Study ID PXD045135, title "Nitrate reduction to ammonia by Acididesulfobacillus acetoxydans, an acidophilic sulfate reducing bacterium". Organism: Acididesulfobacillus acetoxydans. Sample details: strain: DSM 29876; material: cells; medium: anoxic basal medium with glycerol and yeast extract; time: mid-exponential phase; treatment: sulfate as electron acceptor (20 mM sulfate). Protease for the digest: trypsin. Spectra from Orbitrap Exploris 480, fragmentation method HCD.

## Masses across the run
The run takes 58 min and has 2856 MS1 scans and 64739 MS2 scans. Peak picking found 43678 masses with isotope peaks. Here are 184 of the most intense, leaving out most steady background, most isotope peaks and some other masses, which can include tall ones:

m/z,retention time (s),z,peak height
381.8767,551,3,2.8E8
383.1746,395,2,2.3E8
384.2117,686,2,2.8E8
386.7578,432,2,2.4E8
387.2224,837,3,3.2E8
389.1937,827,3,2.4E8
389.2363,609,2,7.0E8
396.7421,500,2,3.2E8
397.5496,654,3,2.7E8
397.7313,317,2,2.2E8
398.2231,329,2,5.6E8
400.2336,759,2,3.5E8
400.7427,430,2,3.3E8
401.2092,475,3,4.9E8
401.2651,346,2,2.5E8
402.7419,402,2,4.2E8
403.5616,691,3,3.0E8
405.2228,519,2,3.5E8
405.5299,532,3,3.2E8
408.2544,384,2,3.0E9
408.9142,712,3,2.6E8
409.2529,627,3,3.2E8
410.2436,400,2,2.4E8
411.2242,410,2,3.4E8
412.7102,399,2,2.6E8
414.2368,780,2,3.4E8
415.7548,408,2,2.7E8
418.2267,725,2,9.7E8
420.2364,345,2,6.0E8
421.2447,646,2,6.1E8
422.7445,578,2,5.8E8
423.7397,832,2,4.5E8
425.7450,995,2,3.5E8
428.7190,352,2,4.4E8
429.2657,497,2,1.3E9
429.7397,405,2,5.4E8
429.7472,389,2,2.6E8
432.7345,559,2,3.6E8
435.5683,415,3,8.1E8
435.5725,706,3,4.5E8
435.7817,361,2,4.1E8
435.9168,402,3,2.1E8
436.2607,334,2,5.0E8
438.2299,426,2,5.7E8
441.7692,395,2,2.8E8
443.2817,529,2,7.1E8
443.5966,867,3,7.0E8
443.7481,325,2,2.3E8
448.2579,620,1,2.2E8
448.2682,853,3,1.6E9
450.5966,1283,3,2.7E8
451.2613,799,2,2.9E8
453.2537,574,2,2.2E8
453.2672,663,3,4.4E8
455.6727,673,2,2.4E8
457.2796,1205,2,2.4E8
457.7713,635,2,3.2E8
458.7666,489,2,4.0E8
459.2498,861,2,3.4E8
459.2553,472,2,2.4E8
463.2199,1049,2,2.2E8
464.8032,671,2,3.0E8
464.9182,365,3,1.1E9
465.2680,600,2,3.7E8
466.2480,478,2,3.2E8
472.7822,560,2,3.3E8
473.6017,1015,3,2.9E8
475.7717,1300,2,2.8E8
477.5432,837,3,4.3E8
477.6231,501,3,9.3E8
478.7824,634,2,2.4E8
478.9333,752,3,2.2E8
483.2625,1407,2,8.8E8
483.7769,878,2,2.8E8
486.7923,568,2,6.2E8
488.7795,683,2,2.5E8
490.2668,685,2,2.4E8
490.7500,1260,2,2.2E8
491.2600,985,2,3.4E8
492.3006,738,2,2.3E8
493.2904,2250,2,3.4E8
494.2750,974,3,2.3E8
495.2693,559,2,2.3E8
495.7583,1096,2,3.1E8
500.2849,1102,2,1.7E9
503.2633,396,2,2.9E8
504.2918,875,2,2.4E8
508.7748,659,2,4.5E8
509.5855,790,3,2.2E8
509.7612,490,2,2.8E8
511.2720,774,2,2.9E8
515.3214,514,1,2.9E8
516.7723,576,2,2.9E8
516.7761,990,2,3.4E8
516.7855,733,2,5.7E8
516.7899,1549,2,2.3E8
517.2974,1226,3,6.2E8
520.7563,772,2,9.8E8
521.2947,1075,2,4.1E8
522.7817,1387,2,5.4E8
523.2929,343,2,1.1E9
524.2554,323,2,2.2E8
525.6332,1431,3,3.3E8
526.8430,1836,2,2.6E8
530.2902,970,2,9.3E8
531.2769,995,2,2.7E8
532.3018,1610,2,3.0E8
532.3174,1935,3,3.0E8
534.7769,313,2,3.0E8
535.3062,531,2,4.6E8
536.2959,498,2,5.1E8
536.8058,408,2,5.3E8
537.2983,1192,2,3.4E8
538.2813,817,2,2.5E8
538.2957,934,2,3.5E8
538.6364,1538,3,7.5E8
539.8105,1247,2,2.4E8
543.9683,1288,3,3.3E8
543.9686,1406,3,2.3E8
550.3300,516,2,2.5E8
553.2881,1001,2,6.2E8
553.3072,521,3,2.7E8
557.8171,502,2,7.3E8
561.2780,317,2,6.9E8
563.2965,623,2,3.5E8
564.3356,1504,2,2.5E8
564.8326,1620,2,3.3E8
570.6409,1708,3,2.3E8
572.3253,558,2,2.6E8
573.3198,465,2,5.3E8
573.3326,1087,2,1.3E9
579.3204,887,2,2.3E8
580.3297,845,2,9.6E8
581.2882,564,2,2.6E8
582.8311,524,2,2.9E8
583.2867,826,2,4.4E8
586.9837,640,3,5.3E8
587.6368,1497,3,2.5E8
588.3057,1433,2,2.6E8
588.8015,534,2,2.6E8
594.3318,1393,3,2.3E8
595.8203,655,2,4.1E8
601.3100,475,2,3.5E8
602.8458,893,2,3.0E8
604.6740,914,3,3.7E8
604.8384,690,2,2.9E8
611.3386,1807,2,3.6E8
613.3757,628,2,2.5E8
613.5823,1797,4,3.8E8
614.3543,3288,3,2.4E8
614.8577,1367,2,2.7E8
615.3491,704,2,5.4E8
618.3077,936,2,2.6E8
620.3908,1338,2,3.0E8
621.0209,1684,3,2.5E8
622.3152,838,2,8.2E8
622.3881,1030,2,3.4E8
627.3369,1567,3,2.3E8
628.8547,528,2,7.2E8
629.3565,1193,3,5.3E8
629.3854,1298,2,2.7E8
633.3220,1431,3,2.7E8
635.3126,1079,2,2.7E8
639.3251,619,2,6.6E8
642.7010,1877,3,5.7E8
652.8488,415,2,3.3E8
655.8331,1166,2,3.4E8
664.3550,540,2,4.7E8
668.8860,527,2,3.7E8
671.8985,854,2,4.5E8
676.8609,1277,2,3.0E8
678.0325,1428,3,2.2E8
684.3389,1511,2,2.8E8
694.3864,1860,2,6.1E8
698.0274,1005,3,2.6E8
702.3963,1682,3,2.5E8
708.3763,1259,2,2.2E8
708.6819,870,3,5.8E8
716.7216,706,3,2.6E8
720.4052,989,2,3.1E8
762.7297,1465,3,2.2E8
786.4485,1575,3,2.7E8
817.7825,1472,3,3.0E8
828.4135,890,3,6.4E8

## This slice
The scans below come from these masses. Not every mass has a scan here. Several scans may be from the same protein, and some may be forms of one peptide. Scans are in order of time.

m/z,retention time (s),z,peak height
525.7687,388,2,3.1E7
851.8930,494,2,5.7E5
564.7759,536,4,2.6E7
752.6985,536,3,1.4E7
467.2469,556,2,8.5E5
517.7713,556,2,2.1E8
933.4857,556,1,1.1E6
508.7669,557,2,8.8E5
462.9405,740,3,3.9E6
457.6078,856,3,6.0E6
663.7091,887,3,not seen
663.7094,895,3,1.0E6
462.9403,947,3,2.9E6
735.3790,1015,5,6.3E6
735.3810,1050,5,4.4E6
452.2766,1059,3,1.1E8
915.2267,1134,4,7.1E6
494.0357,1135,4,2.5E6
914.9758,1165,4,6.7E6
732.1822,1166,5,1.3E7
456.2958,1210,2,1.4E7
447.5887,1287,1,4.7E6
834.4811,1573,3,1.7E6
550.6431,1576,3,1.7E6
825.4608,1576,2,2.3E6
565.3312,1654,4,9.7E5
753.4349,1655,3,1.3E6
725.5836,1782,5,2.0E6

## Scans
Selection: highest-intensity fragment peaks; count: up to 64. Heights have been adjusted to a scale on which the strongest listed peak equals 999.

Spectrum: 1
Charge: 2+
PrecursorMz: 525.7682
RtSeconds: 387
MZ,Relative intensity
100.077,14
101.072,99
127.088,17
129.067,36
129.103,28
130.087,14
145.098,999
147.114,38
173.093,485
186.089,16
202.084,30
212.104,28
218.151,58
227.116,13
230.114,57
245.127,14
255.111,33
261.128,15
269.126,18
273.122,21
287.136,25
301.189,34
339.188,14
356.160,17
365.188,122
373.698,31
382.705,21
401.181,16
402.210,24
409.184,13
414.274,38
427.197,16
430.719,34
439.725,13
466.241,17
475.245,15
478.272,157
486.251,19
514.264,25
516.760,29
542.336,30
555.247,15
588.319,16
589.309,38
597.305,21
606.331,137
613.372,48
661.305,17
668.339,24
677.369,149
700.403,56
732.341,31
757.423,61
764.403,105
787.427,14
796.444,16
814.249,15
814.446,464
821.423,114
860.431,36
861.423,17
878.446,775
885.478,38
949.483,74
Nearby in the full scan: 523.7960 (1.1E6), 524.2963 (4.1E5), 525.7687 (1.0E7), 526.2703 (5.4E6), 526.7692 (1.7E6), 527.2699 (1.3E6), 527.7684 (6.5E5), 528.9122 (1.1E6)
Putative peptide: TAGGSAQLM(+15.99)AK - 0.99
Source protein: Large ribosomal subunit protein uL2 (rplB, A0A8S0WLR4)
Peak identities: {"145.098": "a2", "878.446": "y9", "173.093": "b2", "814.446": "y9-CH4SO", "478.272": "y4", "677.369": "y6", "606.331": "y5", "365.188": "y3", "821.423": "y8", "764.403": "y7", "101.072": "imm Q", "949.483": "y10", "757.423": "y8-CH4SO", "218.151": "y2", "230.114": "b3", "700.403": "y7-CH4SO", "613.372": "y6-CH4SO", "414.274": "y4-CH4SO", "147.114": "y1", "885.478": "y10-CH4SO", "589.309": "y5-NH3", "860.431": "y9-H2O", "129.067": "int(AG)", "301.189": "y3-CH4SO", "430.719": "y9-H2O++", "373.698": "y7-H2O++", "542.336": "y5-CH4SO", "202.084": "int(GGS)", "516.760": "precursor-H2O++", "212.104": "b3-H2O", "129.103": "y1-H2O", "287.136": "b4", "402.210": "y8-H2O++", "668.339": "b8-H2O", "273.122": "int(AGGS)", "382.705": "y7++", "269.126": "b4-H2O", "356.160": "b5-H2O", "861.423": "y9-NH3", "466.241": "y10-H2O++", "427.197": "b6-H2O", "186.089": "int(AGG)", "261.128": "int(LM(+15.99))", "475.245": "y10++", "339.188": "y6++", "130.087": "y1-NH3", "439.725": "y9++"}

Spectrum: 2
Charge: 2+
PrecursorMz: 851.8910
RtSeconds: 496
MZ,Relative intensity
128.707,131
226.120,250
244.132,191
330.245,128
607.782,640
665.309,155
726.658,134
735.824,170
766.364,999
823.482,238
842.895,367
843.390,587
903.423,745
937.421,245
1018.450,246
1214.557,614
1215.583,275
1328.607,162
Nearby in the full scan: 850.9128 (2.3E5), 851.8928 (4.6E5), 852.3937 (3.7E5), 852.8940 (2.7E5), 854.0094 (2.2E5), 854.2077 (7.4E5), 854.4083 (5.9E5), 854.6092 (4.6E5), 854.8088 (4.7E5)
Putative peptide: GSVMNPVDHPHGGGEGR - 0.90
Source protein: Large ribosomal subunit protein uL2 (rplB, A0A8S0WLR4)
Peak identities: {"766.364": "y8", "903.423": "y9", "607.782": "y12++", "1214.557": "y12", "843.390": "precursor-NH3++", "842.895": "precursor-H2O++", "226.120": "b3-H2O", "1018.450": "y10", "937.421": "b9", "244.132": "b3", "1328.607": "y13"}

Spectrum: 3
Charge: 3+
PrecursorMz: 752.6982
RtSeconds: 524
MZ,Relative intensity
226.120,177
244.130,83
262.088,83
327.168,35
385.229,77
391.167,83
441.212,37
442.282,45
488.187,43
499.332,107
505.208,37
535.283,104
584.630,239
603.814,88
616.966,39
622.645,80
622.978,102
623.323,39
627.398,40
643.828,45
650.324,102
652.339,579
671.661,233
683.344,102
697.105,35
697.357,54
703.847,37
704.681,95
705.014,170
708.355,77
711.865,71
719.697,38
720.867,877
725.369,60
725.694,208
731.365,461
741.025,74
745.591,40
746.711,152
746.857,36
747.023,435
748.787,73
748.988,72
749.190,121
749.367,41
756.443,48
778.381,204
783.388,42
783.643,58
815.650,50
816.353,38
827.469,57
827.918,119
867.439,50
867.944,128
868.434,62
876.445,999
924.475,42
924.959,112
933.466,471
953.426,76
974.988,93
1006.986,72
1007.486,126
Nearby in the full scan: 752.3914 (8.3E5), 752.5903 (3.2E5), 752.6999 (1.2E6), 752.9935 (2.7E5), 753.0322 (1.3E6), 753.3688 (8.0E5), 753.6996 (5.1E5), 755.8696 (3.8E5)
Putative peptide: GSVM(+15.99)NPVDHPHGGGEGRNPIGR - 0.99
Source protein: Large ribosomal subunit protein uL2 (rplB, A0A8S0WLR4)
Peak identities: {"876.445": "y17++", "720.867": "y14++", "652.339": "y13++", "933.466": "y18++", "731.365": "precursor-CH4SO+++", "747.023": "precursor-NH3+++", "671.661": "y19+++", "778.381": "y15++", "226.120": "b3-H2O", "705.014": "y20+++ 13C", "867.944": "y17-NH3++", "1007.486": "y19++ 13C", "827.918": "y16++", "924.959": "y18-NH3++", "535.283": "y11++", "704.681": "y20+++", "974.988": "y19-CH4SO++", "603.814": "y12++", "391.167": "b4", "244.130": "b3", "262.088": "int(M(+15.99)N)", "385.229": "y7++", "953.426": "b9", "1006.986": "y19++", "711.865": "y14-H2O++", "867.439": "y17-H2O++", "643.828": "y13-NH3++", "442.282": "y4", "488.187": "b5-NH3", "924.475": "y18-H2O++", "816.353": "b8", "505.208": "b5", "441.212": "b5-CH4SO", "327.168": "b4-CH4SO"}

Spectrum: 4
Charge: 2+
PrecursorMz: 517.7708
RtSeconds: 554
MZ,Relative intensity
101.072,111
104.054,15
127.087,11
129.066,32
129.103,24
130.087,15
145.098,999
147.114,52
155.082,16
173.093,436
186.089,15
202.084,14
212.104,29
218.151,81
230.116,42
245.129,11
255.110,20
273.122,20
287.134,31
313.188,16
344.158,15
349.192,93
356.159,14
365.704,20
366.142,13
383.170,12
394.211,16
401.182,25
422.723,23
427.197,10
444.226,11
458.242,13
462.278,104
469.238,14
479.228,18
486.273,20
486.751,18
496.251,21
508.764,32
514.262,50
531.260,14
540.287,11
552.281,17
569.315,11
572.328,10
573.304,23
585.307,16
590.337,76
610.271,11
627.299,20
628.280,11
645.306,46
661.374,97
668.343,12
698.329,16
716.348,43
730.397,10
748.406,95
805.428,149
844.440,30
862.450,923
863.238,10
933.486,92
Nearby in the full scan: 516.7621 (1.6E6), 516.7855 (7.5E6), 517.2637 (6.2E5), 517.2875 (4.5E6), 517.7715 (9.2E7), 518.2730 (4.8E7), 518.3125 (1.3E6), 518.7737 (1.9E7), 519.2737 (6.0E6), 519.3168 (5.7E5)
Relative to scan 1, this peptide measures about 15.99 Da lighter. The peaks in common include that scan's b2, b3, b4, y1 and y2. Shifted by that mass: that scan's y3 to 349.192, y4 to 462.278, y5 to 590.337, y6 to 661.374, y7 to 748.406.
Putative peptide: TAGGSAQLMAK - 0.99
Source protein: Large ribosomal subunit protein uL2 (rplB, A0A8S0WLR4)
Peak identities: {"145.098": "a2", "862.450": "y9", "173.093": "b2", "805.428": "y8", "101.072": "imm Q", "462.278": "y4", "661.374": "y6", "748.406": "y7", "349.192": "y3", "933.486": "y10", "218.151": "y2", "590.337": "y5", "147.114": "y1", "230.116": "b3", "129.066": "int(AG)", "508.764": "precursor-H2O++", "287.134": "b4", "844.440": "y9-H2O", "212.104": "b3-H2O", "129.103": "y1-H2O", "422.723": "y9-H2O++", "573.304": "y5-NH3", "273.122": "int(AGGS)", "365.704": "y7-H2O++", "394.211": "y8-H2O++", "155.082": "b2-H2O", "313.188": "int(AQL)", "104.054": "imm M", "130.087": "y1-NH3", "186.089": "int(AGG)", "344.158": "int(GSAQ)", "202.084": "int(GGS)", "356.159": "b5-H2O", "458.242": "y10-H2O++", "668.343": "b8-H2O", "730.397": "y7-H2O", "427.197": "b6-H2O"}

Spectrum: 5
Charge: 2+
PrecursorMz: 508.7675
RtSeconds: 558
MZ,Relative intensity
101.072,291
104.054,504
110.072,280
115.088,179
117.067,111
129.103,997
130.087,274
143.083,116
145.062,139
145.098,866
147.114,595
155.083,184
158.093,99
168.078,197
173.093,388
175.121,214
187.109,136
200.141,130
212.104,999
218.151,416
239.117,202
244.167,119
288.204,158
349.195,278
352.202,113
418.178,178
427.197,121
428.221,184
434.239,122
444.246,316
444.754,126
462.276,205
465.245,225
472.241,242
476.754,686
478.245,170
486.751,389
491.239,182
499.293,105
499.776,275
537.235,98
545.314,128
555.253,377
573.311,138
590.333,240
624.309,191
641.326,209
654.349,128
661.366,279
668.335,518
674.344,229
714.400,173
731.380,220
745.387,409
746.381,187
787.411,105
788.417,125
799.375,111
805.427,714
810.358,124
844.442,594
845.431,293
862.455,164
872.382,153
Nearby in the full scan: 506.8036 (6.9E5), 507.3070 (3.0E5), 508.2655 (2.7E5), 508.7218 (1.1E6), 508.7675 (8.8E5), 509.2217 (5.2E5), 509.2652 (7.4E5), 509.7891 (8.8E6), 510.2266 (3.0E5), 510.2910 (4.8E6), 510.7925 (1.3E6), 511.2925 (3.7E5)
Putative peptide: TAGGS(-18.01)AQLMAK - 0.45 / T(-18.01)AGGSAQLMAK - 0.30
Source protein: Large ribosomal subunit protein uL2 (rplB, A0A8S0WLR4), if the peptide is right
Peak identities (top candidate): {"212.104": "b3-H2O", "129.103": "y1-H2O", "145.098": "a2", "147.114": "y1", "844.442": "y9", "668.335": "b8", "104.054": "imm M", "218.151": "y2", "173.093": "b2", "555.253": "b7", "101.072": "imm Q", "661.366": "y6", "349.195": "y3", "130.087": "y1-NH3", "590.333": "y5", "462.276": "y4", "155.083": "b2-H2O", "573.311": "y5-NH3", "200.141": "y2-H2O", "427.197": "b6", "799.375": "b9", "787.411": "y8", "537.235": "b7-H2O"}

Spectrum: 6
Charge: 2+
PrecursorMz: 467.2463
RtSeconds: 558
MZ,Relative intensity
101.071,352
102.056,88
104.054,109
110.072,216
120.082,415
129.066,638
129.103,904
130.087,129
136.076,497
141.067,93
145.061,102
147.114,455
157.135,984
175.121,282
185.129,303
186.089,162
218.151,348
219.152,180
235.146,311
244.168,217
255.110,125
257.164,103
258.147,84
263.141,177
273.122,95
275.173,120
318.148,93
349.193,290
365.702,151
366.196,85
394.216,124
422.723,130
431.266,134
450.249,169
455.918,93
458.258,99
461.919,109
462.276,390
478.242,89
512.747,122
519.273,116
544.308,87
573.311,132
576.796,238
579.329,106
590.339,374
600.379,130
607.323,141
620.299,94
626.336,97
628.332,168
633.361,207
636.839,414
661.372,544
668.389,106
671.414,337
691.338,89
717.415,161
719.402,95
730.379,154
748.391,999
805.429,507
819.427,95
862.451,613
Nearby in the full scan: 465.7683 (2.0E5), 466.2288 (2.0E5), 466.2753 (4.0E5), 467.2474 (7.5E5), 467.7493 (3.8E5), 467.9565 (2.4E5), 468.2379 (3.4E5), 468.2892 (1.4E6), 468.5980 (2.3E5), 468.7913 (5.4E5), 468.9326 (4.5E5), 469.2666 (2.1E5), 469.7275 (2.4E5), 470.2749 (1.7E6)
Compared with scan 4, this peptide measures about 101.05 Da lighter. The two peak together, so the shorter may have broken off the longer in the ion source. Recurring here: scan 4's y1, y2, y3, y4, y5, y6, y8 and y9. Shifted by that mass: that scan's b3 to 129.066 (b2 here), b4 to 186.089 (b3 here).
Putative peptide: AGGSAQLMAK - 0.99
Source protein: Large ribosomal subunit protein uL2 (rplB, A0A8S0WLR4)
Peak identities: {"129.103": "y1-H2O", "129.066": "b2", "862.451": "y9", "661.372": "y6", "805.429": "y8", "147.114": "y1", "462.276": "y4", "590.339": "y5", "101.071": "a2", "218.151": "y2", "349.193": "y3", "186.089": "b3", "365.702": "y7-H2O++", "573.311": "y5-NH3", "422.723": "y9-H2O++", "130.087": "y1-NH3", "255.110": "b4-H2O", "394.216": "y8-H2O++", "104.054": "imm M", "145.061": "int(GS)", "273.122": "b4", "366.196": "y7-NH3++"}

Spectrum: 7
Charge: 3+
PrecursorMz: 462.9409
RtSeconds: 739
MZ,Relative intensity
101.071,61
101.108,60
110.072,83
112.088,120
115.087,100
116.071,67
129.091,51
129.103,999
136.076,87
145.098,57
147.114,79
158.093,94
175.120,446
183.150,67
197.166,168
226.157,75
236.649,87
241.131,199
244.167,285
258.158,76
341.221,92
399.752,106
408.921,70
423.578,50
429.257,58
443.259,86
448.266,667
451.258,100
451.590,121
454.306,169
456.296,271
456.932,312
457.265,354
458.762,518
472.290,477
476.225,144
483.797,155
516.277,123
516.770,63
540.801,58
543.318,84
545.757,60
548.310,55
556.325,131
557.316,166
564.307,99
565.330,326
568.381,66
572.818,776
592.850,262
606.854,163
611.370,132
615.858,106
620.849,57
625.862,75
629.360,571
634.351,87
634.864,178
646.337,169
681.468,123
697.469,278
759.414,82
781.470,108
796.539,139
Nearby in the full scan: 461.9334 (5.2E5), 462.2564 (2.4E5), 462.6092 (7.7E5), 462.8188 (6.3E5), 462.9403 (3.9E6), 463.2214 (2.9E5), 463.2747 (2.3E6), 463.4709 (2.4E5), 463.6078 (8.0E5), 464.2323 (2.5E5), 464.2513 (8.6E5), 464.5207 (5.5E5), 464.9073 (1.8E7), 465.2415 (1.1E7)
Putative peptide: TRW(+31.99)LGIRPTVR - 0.90
Source protein: Large ribosomal subunit protein uL2 (rplB, A0A8S0WLR4)
Peak identities: {"472.290": "y4", "175.120": "y1", "457.265": "precursor-NH3+++", "565.330": "y9++", "456.932": "precursor-H2O+++", "456.296": "y8++", "241.131": "b2-NH3", "634.864": "y10-NH3++", "646.337": "b5", "557.316": "b9++", "606.854": "b10++", "476.225": "b3", "611.370": "y5-NH3", "556.325": "y9-H2O++", "112.088": "imm R-NH3", "781.470": "y7-NH3", "399.752": "y7++", "158.093": "y1-NH3", "236.649": "y4++", "759.414": "b6", "258.158": "b2", "429.257": "y10+++", "548.310": "b9-H2O++"}

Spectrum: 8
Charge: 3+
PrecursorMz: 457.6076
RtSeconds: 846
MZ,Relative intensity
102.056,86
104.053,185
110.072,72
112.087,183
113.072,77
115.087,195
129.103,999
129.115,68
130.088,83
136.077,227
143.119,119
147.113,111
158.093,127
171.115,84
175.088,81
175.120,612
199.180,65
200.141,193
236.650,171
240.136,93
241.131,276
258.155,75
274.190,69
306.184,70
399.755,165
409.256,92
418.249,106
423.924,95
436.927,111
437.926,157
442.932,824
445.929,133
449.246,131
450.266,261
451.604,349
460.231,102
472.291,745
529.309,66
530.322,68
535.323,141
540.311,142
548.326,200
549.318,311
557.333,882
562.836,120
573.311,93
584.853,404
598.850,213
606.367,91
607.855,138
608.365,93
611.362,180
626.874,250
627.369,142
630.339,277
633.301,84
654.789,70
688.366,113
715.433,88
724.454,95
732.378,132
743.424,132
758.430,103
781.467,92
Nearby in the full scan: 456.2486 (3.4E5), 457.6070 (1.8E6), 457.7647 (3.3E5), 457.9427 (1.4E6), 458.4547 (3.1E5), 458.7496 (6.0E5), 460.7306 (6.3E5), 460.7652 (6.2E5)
Relative to scan 7, this peptide measures about 16.00 Da lighter. Recurring here: scan 7's b2, y1, y4, y4++ and y7++. Shifted by that mass, divided by the ion's charge: that scan's b3 to 460.231, b5 to 630.339, b6 to 743.424, b9++ to 549.318, b10++ to 598.850.
Putative peptide: TRW(+15.99)LGIRPTVR - 0.90
Source protein: Large ribosomal subunit protein uL2 (rplB, A0A8S0WLR4)
Peak identities: {"557.333": "y9++", "472.291": "y4", "175.120": "y1", "451.604": "precursor-H2O+++", "549.318": "b9++", "630.339": "b5", "241.131": "b2-NH3", "450.266": "b7++", "626.874": "y10-NH3++", "598.850": "b10++", "548.326": "y9-H2O++", "112.087": "imm R-NH3", "611.362": "y5-NH3", "236.650": "y4++", "399.755": "y7++", "540.311": "b9-H2O++", "743.424": "b6", "158.093": "y1-NH3", "143.119": "int(LG-CO)", "460.231": "b3", "423.924": "y10+++", "724.454": "y6-NH3", "573.311": "b4", "781.467": "y7-NH3", "715.433": "a6", "171.115": "int(LG)", "258.155": "b2", "306.184": "y5-NH3++", "274.190": "y2", "129.115": "imm R"}

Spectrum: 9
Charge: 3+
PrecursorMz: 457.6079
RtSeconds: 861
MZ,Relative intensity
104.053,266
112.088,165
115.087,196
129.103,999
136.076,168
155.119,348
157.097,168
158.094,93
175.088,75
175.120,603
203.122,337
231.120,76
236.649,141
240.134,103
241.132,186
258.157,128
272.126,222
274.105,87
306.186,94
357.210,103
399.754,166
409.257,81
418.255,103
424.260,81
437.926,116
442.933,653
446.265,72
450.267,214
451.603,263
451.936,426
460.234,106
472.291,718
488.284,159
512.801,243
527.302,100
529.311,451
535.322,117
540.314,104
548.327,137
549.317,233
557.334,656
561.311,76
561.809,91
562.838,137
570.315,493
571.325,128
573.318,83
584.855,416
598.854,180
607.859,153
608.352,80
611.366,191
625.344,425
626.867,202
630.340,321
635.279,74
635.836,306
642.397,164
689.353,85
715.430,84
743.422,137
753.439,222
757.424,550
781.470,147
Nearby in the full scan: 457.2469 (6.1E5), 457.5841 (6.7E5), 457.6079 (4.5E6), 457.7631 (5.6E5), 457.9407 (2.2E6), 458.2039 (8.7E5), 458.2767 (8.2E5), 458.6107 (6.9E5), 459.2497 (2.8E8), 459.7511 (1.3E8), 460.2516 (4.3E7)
Same precursor as scan 8 and at about the same time. The peaks in common include that scan's b7++, b9++, b10++, y1, y4, y4++, y7++ and y9++.
Putative peptide: TRW(+15.99)LGIRPTVR - 0.90
Source protein: Large ribosomal subunit protein uL2 (rplB, A0A8S0WLR4)
Peak identities: {"472.291": "y4", "557.334": "y9++", "175.120": "y1", "451.936": "precursor-NH3+++", "630.340": "b5", "451.603": "precursor-H2O+++", "549.317": "b9++", "450.267": "b7++", "626.867": "y10-NH3++", "611.366": "y5-NH3", "241.132": "b2-NH3", "598.854": "b10++", "399.754": "y7++", "112.088": "imm R-NH3", "781.470": "y7-NH3", "236.649": "y4++", "743.422": "b6", "548.327": "y9-H2O++", "258.157": "b2", "460.234": "b3", "540.314": "b9-H2O++", "306.186": "y5-NH3++", "158.094": "y1-NH3", "715.430": "a6", "573.318": "b4"}

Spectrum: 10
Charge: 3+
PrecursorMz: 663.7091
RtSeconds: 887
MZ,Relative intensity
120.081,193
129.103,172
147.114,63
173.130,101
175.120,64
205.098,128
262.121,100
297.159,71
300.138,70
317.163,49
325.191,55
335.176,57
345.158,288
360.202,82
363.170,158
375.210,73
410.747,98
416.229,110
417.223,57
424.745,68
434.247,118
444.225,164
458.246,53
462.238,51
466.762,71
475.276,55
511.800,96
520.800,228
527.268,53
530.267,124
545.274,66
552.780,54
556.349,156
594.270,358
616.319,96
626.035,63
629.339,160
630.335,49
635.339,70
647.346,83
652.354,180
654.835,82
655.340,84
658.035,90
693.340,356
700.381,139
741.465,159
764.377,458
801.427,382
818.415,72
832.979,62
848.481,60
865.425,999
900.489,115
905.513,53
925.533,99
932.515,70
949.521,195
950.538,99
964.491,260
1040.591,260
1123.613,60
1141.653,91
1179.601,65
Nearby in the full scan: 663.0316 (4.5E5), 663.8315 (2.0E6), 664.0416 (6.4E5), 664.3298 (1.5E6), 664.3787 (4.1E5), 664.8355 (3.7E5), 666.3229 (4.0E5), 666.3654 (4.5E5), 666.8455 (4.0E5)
Putative peptide: NPIGRNPVTPW(+15.99)GKPALGAK - 0.70
Source protein: Large ribosomal subunit protein uL2 (rplB, A0A8S0WLR4), if the peptide is right
Peak identities: {"801.427": "b15++", "1040.591": "y10", "520.800": "y10++", "949.521": "b9", "652.354": "b6", "129.103": "y1-H2O", "741.465": "y8", "556.349": "y6", "416.229": "b8-NH3++", "616.319": "b11-NH3++", "1141.653": "y11", "658.035": "precursor-NH3+++", "375.210": "b7++", "466.762": "b9-NH3++", "932.515": "b9-NH3", "635.339": "b6-NH3", "424.745": "b8++", "147.114": "y1", "832.979": "y16++", "1123.613": "y11-H2O", "848.481": "b8", "475.276": "b9++", "325.191": "b3"}

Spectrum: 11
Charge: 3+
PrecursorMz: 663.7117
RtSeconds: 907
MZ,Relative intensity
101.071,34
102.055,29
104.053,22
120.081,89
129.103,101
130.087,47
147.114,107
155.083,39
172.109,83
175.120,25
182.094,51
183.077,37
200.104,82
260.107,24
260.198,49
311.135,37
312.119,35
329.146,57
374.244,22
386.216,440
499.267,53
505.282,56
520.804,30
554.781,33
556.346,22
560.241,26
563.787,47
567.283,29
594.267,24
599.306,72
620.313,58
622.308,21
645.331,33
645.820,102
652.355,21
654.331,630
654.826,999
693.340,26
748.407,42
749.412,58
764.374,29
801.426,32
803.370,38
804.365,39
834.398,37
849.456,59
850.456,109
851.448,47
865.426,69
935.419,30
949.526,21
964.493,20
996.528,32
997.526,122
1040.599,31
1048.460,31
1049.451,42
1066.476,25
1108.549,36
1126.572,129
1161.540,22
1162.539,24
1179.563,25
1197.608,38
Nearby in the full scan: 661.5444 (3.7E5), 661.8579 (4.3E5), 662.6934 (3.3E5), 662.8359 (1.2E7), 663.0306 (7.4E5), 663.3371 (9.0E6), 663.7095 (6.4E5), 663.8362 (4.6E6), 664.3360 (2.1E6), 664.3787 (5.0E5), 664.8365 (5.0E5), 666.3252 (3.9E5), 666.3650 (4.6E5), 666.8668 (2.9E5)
Putative peptide: NPIGRNPVTPW(+15.99)GKPALGAK - 0.35
Source protein: Large ribosomal subunit protein uL2 (rplB, A0A8S0WLR4), if the peptide is right
Peak identities: {"147.114": "y1", "129.103": "y1-H2O", "849.456": "b16-NH3++", "749.412": "b7", "130.087": "y1-NH3", "801.426": "b15++", "1040.599": "y10", "520.804": "y10++", "556.346": "y6", "949.526": "b9", "652.355": "b6"}

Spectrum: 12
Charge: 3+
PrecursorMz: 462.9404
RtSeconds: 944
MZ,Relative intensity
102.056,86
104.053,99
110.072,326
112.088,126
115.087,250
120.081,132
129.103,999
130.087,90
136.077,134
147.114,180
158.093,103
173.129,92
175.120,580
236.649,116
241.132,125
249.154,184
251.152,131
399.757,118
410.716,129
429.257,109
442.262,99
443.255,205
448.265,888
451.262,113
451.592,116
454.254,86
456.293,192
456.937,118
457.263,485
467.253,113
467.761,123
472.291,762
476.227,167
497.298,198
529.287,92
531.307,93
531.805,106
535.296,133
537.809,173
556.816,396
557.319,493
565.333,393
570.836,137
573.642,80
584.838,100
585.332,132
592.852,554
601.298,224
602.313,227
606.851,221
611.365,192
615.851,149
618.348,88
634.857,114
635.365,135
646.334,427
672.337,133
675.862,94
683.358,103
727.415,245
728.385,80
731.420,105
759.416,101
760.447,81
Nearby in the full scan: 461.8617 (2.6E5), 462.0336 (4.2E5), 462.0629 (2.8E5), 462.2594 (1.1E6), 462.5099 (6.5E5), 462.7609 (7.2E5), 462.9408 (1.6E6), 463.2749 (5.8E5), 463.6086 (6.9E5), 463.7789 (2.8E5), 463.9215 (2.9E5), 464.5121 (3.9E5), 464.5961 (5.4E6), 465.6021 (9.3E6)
Same precursor as scan 7, but 3 min later. Recurring here: that scan's b10++, y1, y4, y4++, y7++, y8++, y9++ and y10+++.
Putative peptide: TRW(+31.99)LGIRPTVR - 0.90
Source protein: Large ribosomal subunit protein uL2 (rplB, A0A8S0WLR4)
Peak identities: {"472.291": "y4", "175.120": "y1", "557.319": "b9++", "457.263": "precursor-NH3+++", "646.334": "b5", "556.816": "y9-NH3++", "565.333": "y9++", "606.851": "b10++", "456.293": "y8++", "611.365": "y5-NH3", "476.227": "b3", "112.088": "imm R-NH3", "241.132": "b2-NH3", "399.757": "y7++", "456.937": "precursor-H2O+++", "236.649": "y4++", "429.257": "y10+++", "158.093": "y1-NH3", "759.416": "b6"}

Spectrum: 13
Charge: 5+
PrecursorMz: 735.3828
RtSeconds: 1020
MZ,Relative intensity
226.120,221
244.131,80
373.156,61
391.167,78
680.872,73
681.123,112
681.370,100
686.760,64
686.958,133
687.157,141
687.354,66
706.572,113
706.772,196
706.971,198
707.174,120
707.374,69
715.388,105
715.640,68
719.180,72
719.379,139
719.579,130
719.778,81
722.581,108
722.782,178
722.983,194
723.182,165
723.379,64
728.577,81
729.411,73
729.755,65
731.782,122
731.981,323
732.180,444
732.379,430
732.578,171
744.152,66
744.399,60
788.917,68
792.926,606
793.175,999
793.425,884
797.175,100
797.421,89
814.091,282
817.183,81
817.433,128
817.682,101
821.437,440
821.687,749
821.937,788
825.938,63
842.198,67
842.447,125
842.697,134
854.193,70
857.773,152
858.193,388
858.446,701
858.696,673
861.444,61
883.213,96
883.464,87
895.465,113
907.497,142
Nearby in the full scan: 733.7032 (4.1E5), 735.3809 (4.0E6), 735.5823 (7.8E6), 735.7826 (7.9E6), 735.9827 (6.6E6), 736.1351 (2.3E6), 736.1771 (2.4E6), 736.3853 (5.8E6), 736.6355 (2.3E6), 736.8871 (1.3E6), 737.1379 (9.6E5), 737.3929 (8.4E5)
Putative peptide: GSVM(+15.99)NPVDHPHGGGEGRNPIGRNPVTPWGKPALGAK - 0.60
Source protein: Large ribosomal subunit protein uL2 (rplB, A0A8S0WLR4), if the peptide is right
Peak identities: {"732.180": "precursor-NH3^5 13C", "732.379": "precursor-NH3^5 13C2", "731.981": "precursor-NH3^5", "226.120": "b3-H2O", "722.983": "precursor-CH4SO^5 13C2", "722.782": "precursor-CH4SO^5 13C", "732.578": "precursor-NH3^5 13C3", "723.182": "precursor-CH4SO^5 13C3", "907.497": "y27+++", "731.782": "precursor-H2O^5", "722.581": "precursor-CH4SO^5", "244.131": "b3", "391.167": "b4", "729.411": "y21+++", "373.156": "b4-H2O"}

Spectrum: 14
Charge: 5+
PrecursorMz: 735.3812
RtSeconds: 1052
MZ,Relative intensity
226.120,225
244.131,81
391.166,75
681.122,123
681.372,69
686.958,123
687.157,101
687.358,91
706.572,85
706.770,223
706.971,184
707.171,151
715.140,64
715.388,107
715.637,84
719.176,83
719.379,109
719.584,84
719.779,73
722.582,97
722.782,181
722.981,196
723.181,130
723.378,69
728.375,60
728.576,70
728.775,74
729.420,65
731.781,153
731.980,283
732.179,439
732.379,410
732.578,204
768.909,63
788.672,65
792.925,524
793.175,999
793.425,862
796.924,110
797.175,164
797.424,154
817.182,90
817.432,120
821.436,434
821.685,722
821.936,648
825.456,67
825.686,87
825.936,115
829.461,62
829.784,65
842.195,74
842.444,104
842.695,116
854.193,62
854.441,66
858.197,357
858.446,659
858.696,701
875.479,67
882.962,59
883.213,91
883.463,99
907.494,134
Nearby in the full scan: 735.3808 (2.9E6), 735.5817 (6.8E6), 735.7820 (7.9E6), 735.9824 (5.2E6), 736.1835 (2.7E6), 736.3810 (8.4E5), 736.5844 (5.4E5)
Putative peptide: GSVM(+15.99)NPVDHPHGGGEGRNPIGRNPVTPWGKPALGAK - 0.60
Source protein: Large ribosomal subunit protein uL2 (rplB, A0A8S0WLR4), if the peptide is right
Peak identities: {"732.179": "precursor-NH3^5 13C", "732.379": "precursor-NH3^5 13C2", "731.980": "precursor-NH3^5", "226.120": "b3-H2O", "706.770": "y34^5 13C", "732.578": "precursor-NH3^5 13C3", "722.981": "precursor-CH4SO^5 13C2", "706.971": "y34^5 13C2", "722.782": "precursor-CH4SO^5 13C", "731.781": "precursor-H2O^5", "707.171": "y34^5 13C3", "907.494": "y27+++", "723.181": "precursor-CH4SO^5 13C3", "722.582": "precursor-CH4SO^5", "706.572": "y34^5", "244.131": "b3", "391.166": "b4", "729.420": "y21+++", "829.461": "y25+++"}

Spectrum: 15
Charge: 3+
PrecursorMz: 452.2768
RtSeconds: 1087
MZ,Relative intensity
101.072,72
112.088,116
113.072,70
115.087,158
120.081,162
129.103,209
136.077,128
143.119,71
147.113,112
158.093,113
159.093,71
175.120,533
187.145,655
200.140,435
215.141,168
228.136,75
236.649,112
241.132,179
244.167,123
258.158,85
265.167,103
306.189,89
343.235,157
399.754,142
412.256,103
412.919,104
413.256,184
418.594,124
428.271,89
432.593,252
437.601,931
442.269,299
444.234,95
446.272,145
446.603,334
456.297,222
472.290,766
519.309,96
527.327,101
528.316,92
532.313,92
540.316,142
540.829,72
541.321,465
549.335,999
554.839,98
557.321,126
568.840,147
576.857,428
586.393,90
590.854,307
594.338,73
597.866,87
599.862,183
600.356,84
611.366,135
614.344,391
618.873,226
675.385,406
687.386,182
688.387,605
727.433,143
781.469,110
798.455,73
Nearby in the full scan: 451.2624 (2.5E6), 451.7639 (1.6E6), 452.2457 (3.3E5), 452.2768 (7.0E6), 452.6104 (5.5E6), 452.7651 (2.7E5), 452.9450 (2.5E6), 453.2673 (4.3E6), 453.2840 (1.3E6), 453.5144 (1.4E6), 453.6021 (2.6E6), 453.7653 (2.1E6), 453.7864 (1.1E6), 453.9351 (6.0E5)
Against scan 8, this peptide measures about 15.99 Da lighter. Shared peaks include scan 8's b2, y1, y4, y4++ and y7++. Shifted by that mass, divided by the ion's charge: that scan's b3 to 444.234, b4 to 557.321, b5 to 614.344, b6 to 727.433, b7++ to 442.269.
Putative peptide: TRWLGIRPTVR - 0.99
Source protein: Large ribosomal subunit protein uL2 (rplB, A0A8S0WLR4)
Peak identities: {"549.335": "y9++", "472.290": "y4", "175.120": "y1", "541.321": "b9++", "614.344": "b5", "446.603": "precursor-NH3+++", "590.854": "b10++", "442.269": "b7++", "618.873": "y10-NH3++", "456.297": "y8++", "241.132": "b2-NH3", "446.272": "precursor-H2O+++", "727.433": "b6", "399.754": "y7++", "611.366": "y5-NH3", "557.321": "b4", "418.594": "y10+++", "112.088": "imm R-NH3", "158.093": "y1-NH3", "236.649": "y4++", "781.469": "y7-NH3", "444.234": "b3", "532.313": "b9-H2O++", "306.189": "y5-NH3++", "258.158": "b2", "228.136": "y4-NH3++", "159.093": "imm W"}

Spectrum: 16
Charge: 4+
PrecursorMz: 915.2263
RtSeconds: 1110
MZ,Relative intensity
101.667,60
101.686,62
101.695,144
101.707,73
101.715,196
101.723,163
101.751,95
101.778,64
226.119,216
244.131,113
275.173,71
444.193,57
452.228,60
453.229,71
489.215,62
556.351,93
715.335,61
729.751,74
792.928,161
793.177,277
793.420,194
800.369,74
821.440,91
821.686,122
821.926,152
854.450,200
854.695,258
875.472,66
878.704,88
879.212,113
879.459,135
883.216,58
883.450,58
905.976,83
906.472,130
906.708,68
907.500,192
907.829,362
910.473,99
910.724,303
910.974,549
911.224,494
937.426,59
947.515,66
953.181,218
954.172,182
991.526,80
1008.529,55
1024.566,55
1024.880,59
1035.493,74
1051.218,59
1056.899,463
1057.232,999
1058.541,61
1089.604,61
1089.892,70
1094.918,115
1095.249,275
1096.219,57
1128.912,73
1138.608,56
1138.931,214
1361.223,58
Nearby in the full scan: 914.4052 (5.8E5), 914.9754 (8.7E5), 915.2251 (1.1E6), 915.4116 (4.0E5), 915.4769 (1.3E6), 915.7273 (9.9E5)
Putative peptide: GSVMNPVDHPHGGGEGRNPIGRNPVTPWGKPALGAK as its M+1 isotope - 0.45 / GSVMNPVDHPHGGGEGRNPIGRN(+0.98)PVTPWGKPALGAK - 0.05 / GSVMNPVDHPHGGGEGRN(+0.98)PIGRNPVTPWGKPALGAK - 0.05
Source protein: Large ribosomal subunit protein uL2 (rplB, A0A8S0WLR4), if the peptide is right
Peak identities (top candidate): {"1057.232": "y31+++ 13C", "910.974": "precursor-NH3++++ 13C", "911.224": "precursor-NH3++++ 13C2", "1056.899": "y31+++", "907.829": "y27+++ 13C", "910.724": "precursor-NH3++++", "1095.249": "y32+++ 13C", "953.181": "y28+++", "226.119": "b3-H2O", "907.500": "y27+++", "1094.918": "y32+++", "244.131": "b3", "910.473": "precursor-H2O++++", "556.351": "y6", "991.526": "y29+++", "800.369": "b8", "275.173": "y3", "489.215": "b5", "937.426": "b9"}

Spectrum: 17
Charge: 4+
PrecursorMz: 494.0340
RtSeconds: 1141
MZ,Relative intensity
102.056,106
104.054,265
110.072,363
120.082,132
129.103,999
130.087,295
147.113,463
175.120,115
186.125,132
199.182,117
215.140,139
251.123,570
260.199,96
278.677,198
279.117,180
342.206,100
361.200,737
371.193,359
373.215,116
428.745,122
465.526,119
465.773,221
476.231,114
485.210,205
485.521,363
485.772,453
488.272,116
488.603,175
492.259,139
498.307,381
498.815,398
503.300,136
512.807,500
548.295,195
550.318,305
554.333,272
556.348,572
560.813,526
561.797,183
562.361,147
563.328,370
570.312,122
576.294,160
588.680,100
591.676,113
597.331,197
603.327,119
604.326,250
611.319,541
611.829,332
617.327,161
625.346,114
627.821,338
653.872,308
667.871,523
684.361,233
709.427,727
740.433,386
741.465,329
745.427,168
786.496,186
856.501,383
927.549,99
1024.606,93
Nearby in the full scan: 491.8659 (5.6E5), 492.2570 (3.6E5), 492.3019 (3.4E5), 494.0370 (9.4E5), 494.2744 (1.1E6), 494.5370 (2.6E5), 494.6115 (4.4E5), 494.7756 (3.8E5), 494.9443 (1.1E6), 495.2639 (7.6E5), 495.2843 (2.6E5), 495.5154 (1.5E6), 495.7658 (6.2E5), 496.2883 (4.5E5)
Putative peptide: NPIGRNPVTPWGKPALGAK - 0.90
Source protein: Large ribosomal subunit protein uL2 (rplB, A0A8S0WLR4)
Peak identities: {"129.103": "y1-H2O", "556.348": "y6", "512.807": "y10++", "147.113": "y1", "563.328": "y11++", "741.465": "y8", "550.318": "y16+++", "130.087": "y1-NH3", "465.773": "y18++++ 13C", "278.677": "y6++", "465.526": "y18++++", "342.206": "y10+++", "927.549": "y9", "1024.606": "y10"}

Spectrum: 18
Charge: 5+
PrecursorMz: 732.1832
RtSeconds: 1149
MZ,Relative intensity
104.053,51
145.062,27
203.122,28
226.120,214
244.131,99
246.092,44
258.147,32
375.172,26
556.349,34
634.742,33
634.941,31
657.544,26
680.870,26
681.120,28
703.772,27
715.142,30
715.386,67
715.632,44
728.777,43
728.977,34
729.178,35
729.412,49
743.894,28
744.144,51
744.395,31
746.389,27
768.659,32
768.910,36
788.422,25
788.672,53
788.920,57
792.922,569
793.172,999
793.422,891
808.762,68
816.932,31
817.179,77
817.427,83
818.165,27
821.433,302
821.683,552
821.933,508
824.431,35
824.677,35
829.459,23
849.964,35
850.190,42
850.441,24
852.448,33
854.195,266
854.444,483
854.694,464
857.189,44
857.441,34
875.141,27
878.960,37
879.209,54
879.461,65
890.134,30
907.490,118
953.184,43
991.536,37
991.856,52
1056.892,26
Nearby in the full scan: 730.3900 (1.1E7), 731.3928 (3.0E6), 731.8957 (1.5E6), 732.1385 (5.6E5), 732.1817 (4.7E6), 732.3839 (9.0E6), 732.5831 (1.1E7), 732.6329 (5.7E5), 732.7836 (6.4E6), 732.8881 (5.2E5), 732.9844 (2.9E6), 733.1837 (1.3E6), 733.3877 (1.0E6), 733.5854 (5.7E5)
Putative peptide: GSVMNPVDHPHGGGEGRNPIGRNPVTPWGKPALGAK - 0.90
Source protein: Large ribosomal subunit protein uL2 (rplB, A0A8S0WLR4)
Peak identities: {"226.120": "b3-H2O", "907.490": "y27+++", "244.131": "b3", "104.053": "imm M", "729.412": "y21+++", "953.184": "y28+++", "728.777": "precursor-NH3^5", "991.536": "y29+++", "729.178": "precursor-NH3^5 13C2", "728.977": "precursor-NH3^5 13C", "556.349": "y6", "258.147": "y3-NH3", "875.141": "y26+++", "145.062": "b2", "375.172": "b4", "1056.892": "y31+++", "829.459": "y25+++"}

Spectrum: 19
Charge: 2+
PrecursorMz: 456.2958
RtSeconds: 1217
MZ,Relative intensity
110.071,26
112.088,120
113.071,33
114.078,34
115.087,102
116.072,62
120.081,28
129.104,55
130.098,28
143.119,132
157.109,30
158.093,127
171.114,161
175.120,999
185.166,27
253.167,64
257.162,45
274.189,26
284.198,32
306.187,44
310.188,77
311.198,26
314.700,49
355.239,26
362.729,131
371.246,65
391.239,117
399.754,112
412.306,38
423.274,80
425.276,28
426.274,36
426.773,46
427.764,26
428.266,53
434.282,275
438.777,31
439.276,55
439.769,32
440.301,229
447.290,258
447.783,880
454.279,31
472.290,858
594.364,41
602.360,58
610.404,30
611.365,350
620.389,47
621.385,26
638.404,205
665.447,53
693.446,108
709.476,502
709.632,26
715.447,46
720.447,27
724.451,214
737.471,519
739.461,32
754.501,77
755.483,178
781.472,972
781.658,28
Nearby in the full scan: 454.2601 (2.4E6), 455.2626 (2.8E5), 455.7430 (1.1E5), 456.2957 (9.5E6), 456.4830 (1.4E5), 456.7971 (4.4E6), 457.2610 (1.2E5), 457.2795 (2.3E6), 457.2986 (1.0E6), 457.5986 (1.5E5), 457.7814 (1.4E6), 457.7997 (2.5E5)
Against scan 15, this peptide measures about 443.23 Da lighter. Shared peaks include scan 15's y1, y4 and y7++. Shifted by that mass: that scan's b5 to 171.114 (b2 here), b6 to 284.198 (b3 here).
Putative peptide: LGIRPTVR - 0.99
Source protein: Large ribosomal subunit protein uL2 (rplB, A0A8S0WLR4)
Peak identities: {"175.120": "y1", "781.472": "y7-NH3", "447.783": "precursor-NH3++", "472.290": "y4", "737.471": "b7", "709.476": "a7", "611.365": "y5-NH3", "447.290": "precursor-H2O++", "440.301": "b4", "724.451": "y6-NH3", "638.404": "b6", "171.114": "b2", "143.119": "a2", "362.729": "y6-NH3++", "158.093": "y1-NH3", "112.088": "imm R-NH3", "391.239": "y7-NH3++", "399.754": "y7++", "423.274": "b4-NH3", "371.246": "y6++", "314.700": "y5++", "620.389": "b6-H2O", "257.162": "y2-NH3", "306.187": "y5-NH3++", "412.306": "a4", "284.198": "b3", "454.279": "y4-H2O", "610.404": "a6", "157.109": "y1-H2O", "720.447": "b7-NH3", "274.189": "y2"}

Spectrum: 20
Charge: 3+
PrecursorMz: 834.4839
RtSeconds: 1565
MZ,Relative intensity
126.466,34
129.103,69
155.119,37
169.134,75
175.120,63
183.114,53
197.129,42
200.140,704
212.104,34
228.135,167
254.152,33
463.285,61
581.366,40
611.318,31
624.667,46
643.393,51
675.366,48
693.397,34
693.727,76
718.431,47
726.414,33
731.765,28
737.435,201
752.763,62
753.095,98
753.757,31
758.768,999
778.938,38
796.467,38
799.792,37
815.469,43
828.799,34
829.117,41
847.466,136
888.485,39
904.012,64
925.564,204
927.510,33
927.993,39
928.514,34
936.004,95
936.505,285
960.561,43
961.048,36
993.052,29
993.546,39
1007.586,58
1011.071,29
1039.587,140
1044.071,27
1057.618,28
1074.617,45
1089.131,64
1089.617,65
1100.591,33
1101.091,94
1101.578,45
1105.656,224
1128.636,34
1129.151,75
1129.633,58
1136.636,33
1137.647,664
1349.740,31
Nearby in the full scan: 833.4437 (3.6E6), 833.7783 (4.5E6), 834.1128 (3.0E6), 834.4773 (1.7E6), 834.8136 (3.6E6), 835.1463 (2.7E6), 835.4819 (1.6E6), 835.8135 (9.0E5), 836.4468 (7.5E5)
Putative peptide: NIPVGTLLHNIEM(+15.99)KPGKGAQLVR - 0.90
Source protein: Large ribosomal subunit protein uL2 (rplB, A0A8S0WLR4)
Peak identities: {"758.768": "y21+++", "200.140": "a2", "1137.647": "y21++", "1105.656": "y21-CH4SO++", "925.564": "y9", "228.135": "b2", "1039.587": "y19++", "847.466": "y15++", "169.134": "int(PV-CO)", "1089.131": "y20++", "904.012": "y16++", "175.120": "y1", "463.285": "y9++", "1007.586": "y19-CH4SO++", "643.393": "y6", "960.561": "y17++", "815.469": "y15-CH4SO++", "197.129": "int(PV)", "581.366": "int(PVGTLL)", "796.467": "y22+++", "778.938": "y14++", "1128.636": "y21-H2O++", "828.799": "precursor-NH3+++", "726.414": "y20+++", "254.152": "int(PVG)", "1011.071": "y18++"}

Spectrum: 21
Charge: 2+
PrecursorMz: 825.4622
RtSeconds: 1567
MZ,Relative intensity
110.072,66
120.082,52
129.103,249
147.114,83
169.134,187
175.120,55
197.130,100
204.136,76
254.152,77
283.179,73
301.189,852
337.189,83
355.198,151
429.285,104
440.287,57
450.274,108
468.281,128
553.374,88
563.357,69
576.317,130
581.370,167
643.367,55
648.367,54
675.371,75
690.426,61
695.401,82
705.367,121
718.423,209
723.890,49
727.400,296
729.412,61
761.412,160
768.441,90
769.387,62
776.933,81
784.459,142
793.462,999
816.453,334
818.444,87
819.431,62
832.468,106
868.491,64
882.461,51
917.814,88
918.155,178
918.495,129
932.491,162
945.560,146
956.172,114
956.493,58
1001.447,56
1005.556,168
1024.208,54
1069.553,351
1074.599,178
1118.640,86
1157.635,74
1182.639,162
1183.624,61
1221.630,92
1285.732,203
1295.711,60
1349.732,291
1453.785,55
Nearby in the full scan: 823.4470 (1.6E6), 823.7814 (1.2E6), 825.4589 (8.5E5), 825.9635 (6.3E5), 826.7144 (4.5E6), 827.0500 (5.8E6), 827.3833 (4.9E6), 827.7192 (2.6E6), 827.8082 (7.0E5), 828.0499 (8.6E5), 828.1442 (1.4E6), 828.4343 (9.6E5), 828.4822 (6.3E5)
Putative peptide: PVGTLLHNIEM(+15.99)KPGK - 0.99
Source protein: Large ribosomal subunit protein uL2 (rplB, A0A8S0WLR4)
Peak identities: {"793.462": "precursor-CH4SO++", "301.189": "y3", "1069.553": "y9", "816.453": "precursor-H2O++", "727.400": "y13++", "1349.732": "b12", "129.103": "y1-H2O", "718.423": "b7", "1285.732": "b12-CH4SO", "169.134": "a2", "1074.599": "b10", "1005.556": "y9-CH4SO", "581.370": "b6", "1182.639": "y10", "932.491": "y8", "355.198": "b4", "945.560": "b9", "576.317": "y5", "468.281": "b5", "705.367": "y6", "450.274": "b5-H2O", "832.468": "b8", "429.285": "y4", "197.130": "b2", "1221.630": "b11", "553.374": "a6", "818.444": "y7", "1118.640": "y10-CH4SO", "147.114": "y1", "337.189": "b4-H2O", "695.401": "y13-CH4SO++", "776.933": "y14++", "254.152": "b3", "204.136": "y2", "675.371": "b12++", "1157.635": "b11-CH4SO", "283.179": "y3-H2O", "563.357": "b6-H2O", "110.072": "imm H", "868.491": "y8-CH4SO", "1295.711": "y11", "440.287": "a5", "1453.785": "y13", "648.367": "y11++", "723.890": "b13++"}

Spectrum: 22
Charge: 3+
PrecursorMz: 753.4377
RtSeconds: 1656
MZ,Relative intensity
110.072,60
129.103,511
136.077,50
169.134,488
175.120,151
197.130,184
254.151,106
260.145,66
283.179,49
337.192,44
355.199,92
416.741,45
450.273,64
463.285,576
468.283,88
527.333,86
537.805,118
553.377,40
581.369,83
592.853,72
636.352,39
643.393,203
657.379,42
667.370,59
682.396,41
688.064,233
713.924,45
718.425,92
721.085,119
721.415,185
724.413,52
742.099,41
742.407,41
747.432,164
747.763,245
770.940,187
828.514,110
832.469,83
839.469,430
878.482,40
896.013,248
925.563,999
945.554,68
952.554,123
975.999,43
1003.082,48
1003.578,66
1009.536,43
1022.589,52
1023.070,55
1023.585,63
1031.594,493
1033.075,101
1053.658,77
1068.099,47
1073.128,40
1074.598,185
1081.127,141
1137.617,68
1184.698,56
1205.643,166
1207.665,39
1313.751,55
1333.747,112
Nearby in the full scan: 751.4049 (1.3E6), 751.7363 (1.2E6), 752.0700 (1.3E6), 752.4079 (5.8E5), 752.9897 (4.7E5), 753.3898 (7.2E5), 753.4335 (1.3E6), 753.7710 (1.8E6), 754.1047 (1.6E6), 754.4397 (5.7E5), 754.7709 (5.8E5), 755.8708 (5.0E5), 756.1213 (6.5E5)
Against scan 20, the neutral mass is about 243.14 Da lighter. Recurring here: scan 20's y1, y6, y9 and y9++. Moved by the same mass, divided by the ion's charge: scan 20's y14++ to 657.379 (y12++ here).
Putative peptide: PVGTLLHNIEMKPGKGAQLVR - 0.99
Source protein: Large ribosomal subunit protein uL2 (rplB, A0A8S0WLR4)
Peak identities: {"925.563": "y9", "463.285": "y9++", "1031.594": "y19++", "169.134": "a2", "839.469": "y15++", "896.013": "y16++", "747.763": "precursor-NH3+++", "688.064": "y19+++", "643.393": "y6", "770.940": "y14++", "721.415": "y20+++ 13C", "1074.598": "b10", "197.130": "b2", "1205.643": "b11", "747.432": "precursor-H2O+++", "175.120": "y1", "1081.127": "y20++", "952.554": "y17++", "721.085": "y20+++", "537.805": "b10++", "1333.747": "b12", "828.514": "y8", "254.151": "b3", "718.425": "b7", "355.199": "b4", "468.283": "b5", "527.333": "y10++", "832.469": "b8", "581.369": "b6", "1053.658": "y10", "592.853": "y11++", "945.554": "b9", "1003.578": "y18++ 13C", "260.145": "int(MK)", "450.273": "b5-H2O", "110.072": "imm H", "667.370": "b12++", "1184.698": "y11", "1313.751": "y12", "1023.070": "y19-NH3++", "1022.589": "y19-H2O++", "283.179": "int(KPG)", "1003.082": "y18++", "416.741": "b8++", "713.924": "y13++", "337.192": "b4-H2O", "657.379": "y12++", "553.377": "a6"}

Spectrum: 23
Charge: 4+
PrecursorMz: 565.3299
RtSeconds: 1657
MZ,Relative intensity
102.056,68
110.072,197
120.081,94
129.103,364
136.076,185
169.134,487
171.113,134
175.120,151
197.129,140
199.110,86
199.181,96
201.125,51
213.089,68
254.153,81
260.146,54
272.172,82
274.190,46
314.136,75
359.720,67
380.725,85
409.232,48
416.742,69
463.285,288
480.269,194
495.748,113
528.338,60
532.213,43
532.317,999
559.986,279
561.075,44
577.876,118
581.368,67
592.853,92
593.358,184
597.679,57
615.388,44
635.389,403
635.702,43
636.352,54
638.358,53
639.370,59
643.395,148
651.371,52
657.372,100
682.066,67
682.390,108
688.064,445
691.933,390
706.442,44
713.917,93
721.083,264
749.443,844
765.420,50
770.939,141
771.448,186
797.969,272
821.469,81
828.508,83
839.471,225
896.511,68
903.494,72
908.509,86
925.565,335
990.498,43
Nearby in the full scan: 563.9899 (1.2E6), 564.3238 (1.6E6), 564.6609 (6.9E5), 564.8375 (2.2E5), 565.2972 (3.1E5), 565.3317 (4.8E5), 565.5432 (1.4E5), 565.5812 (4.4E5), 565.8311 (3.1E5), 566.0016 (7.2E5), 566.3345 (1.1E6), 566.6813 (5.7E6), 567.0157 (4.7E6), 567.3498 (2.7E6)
Same neutral mass as scan 22, at another charge and at about the same time. The peaks in common include scan 22's y9++, y11++, y12++, y13++, y14++, y15++, y19+++ and y20+++.
Putative peptide: PVGTLLHNIEMKPGKGAQLVR - 0.99
Source protein: Large ribosomal subunit protein uL2 (rplB, A0A8S0WLR4)
Peak identities: {"169.134": "a2", "688.064": "y19+++", "925.565": "y9", "463.285": "y9++", "559.986": "y15+++", "721.083": "y20+++", "839.471": "y15++", "110.072": "imm H", "175.120": "y1", "643.395": "y6", "770.939": "y14++", "197.129": "b2", "657.372": "y12++", "713.917": "y13++", "592.853": "y11++", "828.508": "y8", "254.153": "b3", "416.742": "b8++", "102.056": "imm E", "581.368": "b6", "359.720": "b7++", "597.679": "y16+++", "274.190": "y2", "561.075": "precursor-NH3++++"}

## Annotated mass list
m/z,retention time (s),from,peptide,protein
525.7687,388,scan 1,TAGGSAQLM(+15.99)AK,rplB
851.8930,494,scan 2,GSVMNPVDHPHGGGEGR,rplB
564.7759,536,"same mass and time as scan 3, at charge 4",GSVM(+15.99)NPVDHPHGGGEGRNPIGR,rplB
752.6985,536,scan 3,GSVM(+15.99)NPVDHPHGGGEGRNPIGR,rplB
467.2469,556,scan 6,AGGSAQLMAK,rplB
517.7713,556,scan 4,TAGGSAQLMAK,rplB
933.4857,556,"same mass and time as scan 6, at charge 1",AGGSAQLMAK,rplB
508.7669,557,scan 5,TAGGS(-18.01)AQLMAK (only a guess),"rplB, if the peptide is right"
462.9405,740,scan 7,TRW(+31.99)LGIRPTVR,rplB
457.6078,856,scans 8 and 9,TRW(+15.99)LGIRPTVR,rplB
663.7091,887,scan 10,NPIGRNPVTPW(+15.99)GKPALGAK (uncertain),"rplB, if the peptide is right"
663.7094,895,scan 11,NPIGRNPVTPW(+15.99)GKPALGAK (only a guess),"rplB, if the peptide is right"
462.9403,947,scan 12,TRW(+31.99)LGIRPTVR,rplB
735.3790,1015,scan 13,GSVM(+15.99)NPVDHPHGGGEGRNPIGRNPVTPWGKPALGAK (uncertain),"rplB, if the peptide is right"
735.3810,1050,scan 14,GSVM(+15.99)NPVDHPHGGGEGRNPIGRNPVTPWGKPALGAK (uncertain),"rplB, if the peptide is right"
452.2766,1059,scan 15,TRWLGIRPTVR,rplB
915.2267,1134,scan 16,GSVMNPVDHPHGGGEGRNPIGRNPVTPWGKPALGAK as its M+1 isotope (only a guess),"rplB, if the peptide is right"
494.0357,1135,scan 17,NPIGRNPVTPWGKPALGAK,rplB
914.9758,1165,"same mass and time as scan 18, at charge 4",GSVMNPVDHPHGGGEGRNPIGRNPVTPWGKPALGAK,rplB
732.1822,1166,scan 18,GSVMNPVDHPHGGGEGRNPIGRNPVTPWGKPALGAK,rplB
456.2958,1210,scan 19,LGIRPTVR,rplB
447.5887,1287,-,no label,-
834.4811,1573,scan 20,NIPVGTLLHNIEM(+15.99)KPGKGAQLVR,rplB
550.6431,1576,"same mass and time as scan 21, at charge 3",PVGTLLHNIEM(+15.99)KPGK,rplB
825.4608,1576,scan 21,PVGTLLHNIEM(+15.99)KPGK,rplB
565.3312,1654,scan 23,PVGTLLHNIEMKPGKGAQLVR,rplB
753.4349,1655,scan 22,PVGTLLHNIEMKPGKGAQLVR,rplB
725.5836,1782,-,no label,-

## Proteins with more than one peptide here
- Scans 1, 2, 3, 4, 6, 7, 8, 9, 12, 15, 17, 18, 19, 20, 21, 22 and 23: 11 peptides of Large ribosomal subunit protein uL2 (rplB, A0A8S0WLR4). These scans cover residues 134-167 and 211-257 of its 275 residues. Scans 5, 10, 11, 13, 14 and 16 may belong here too.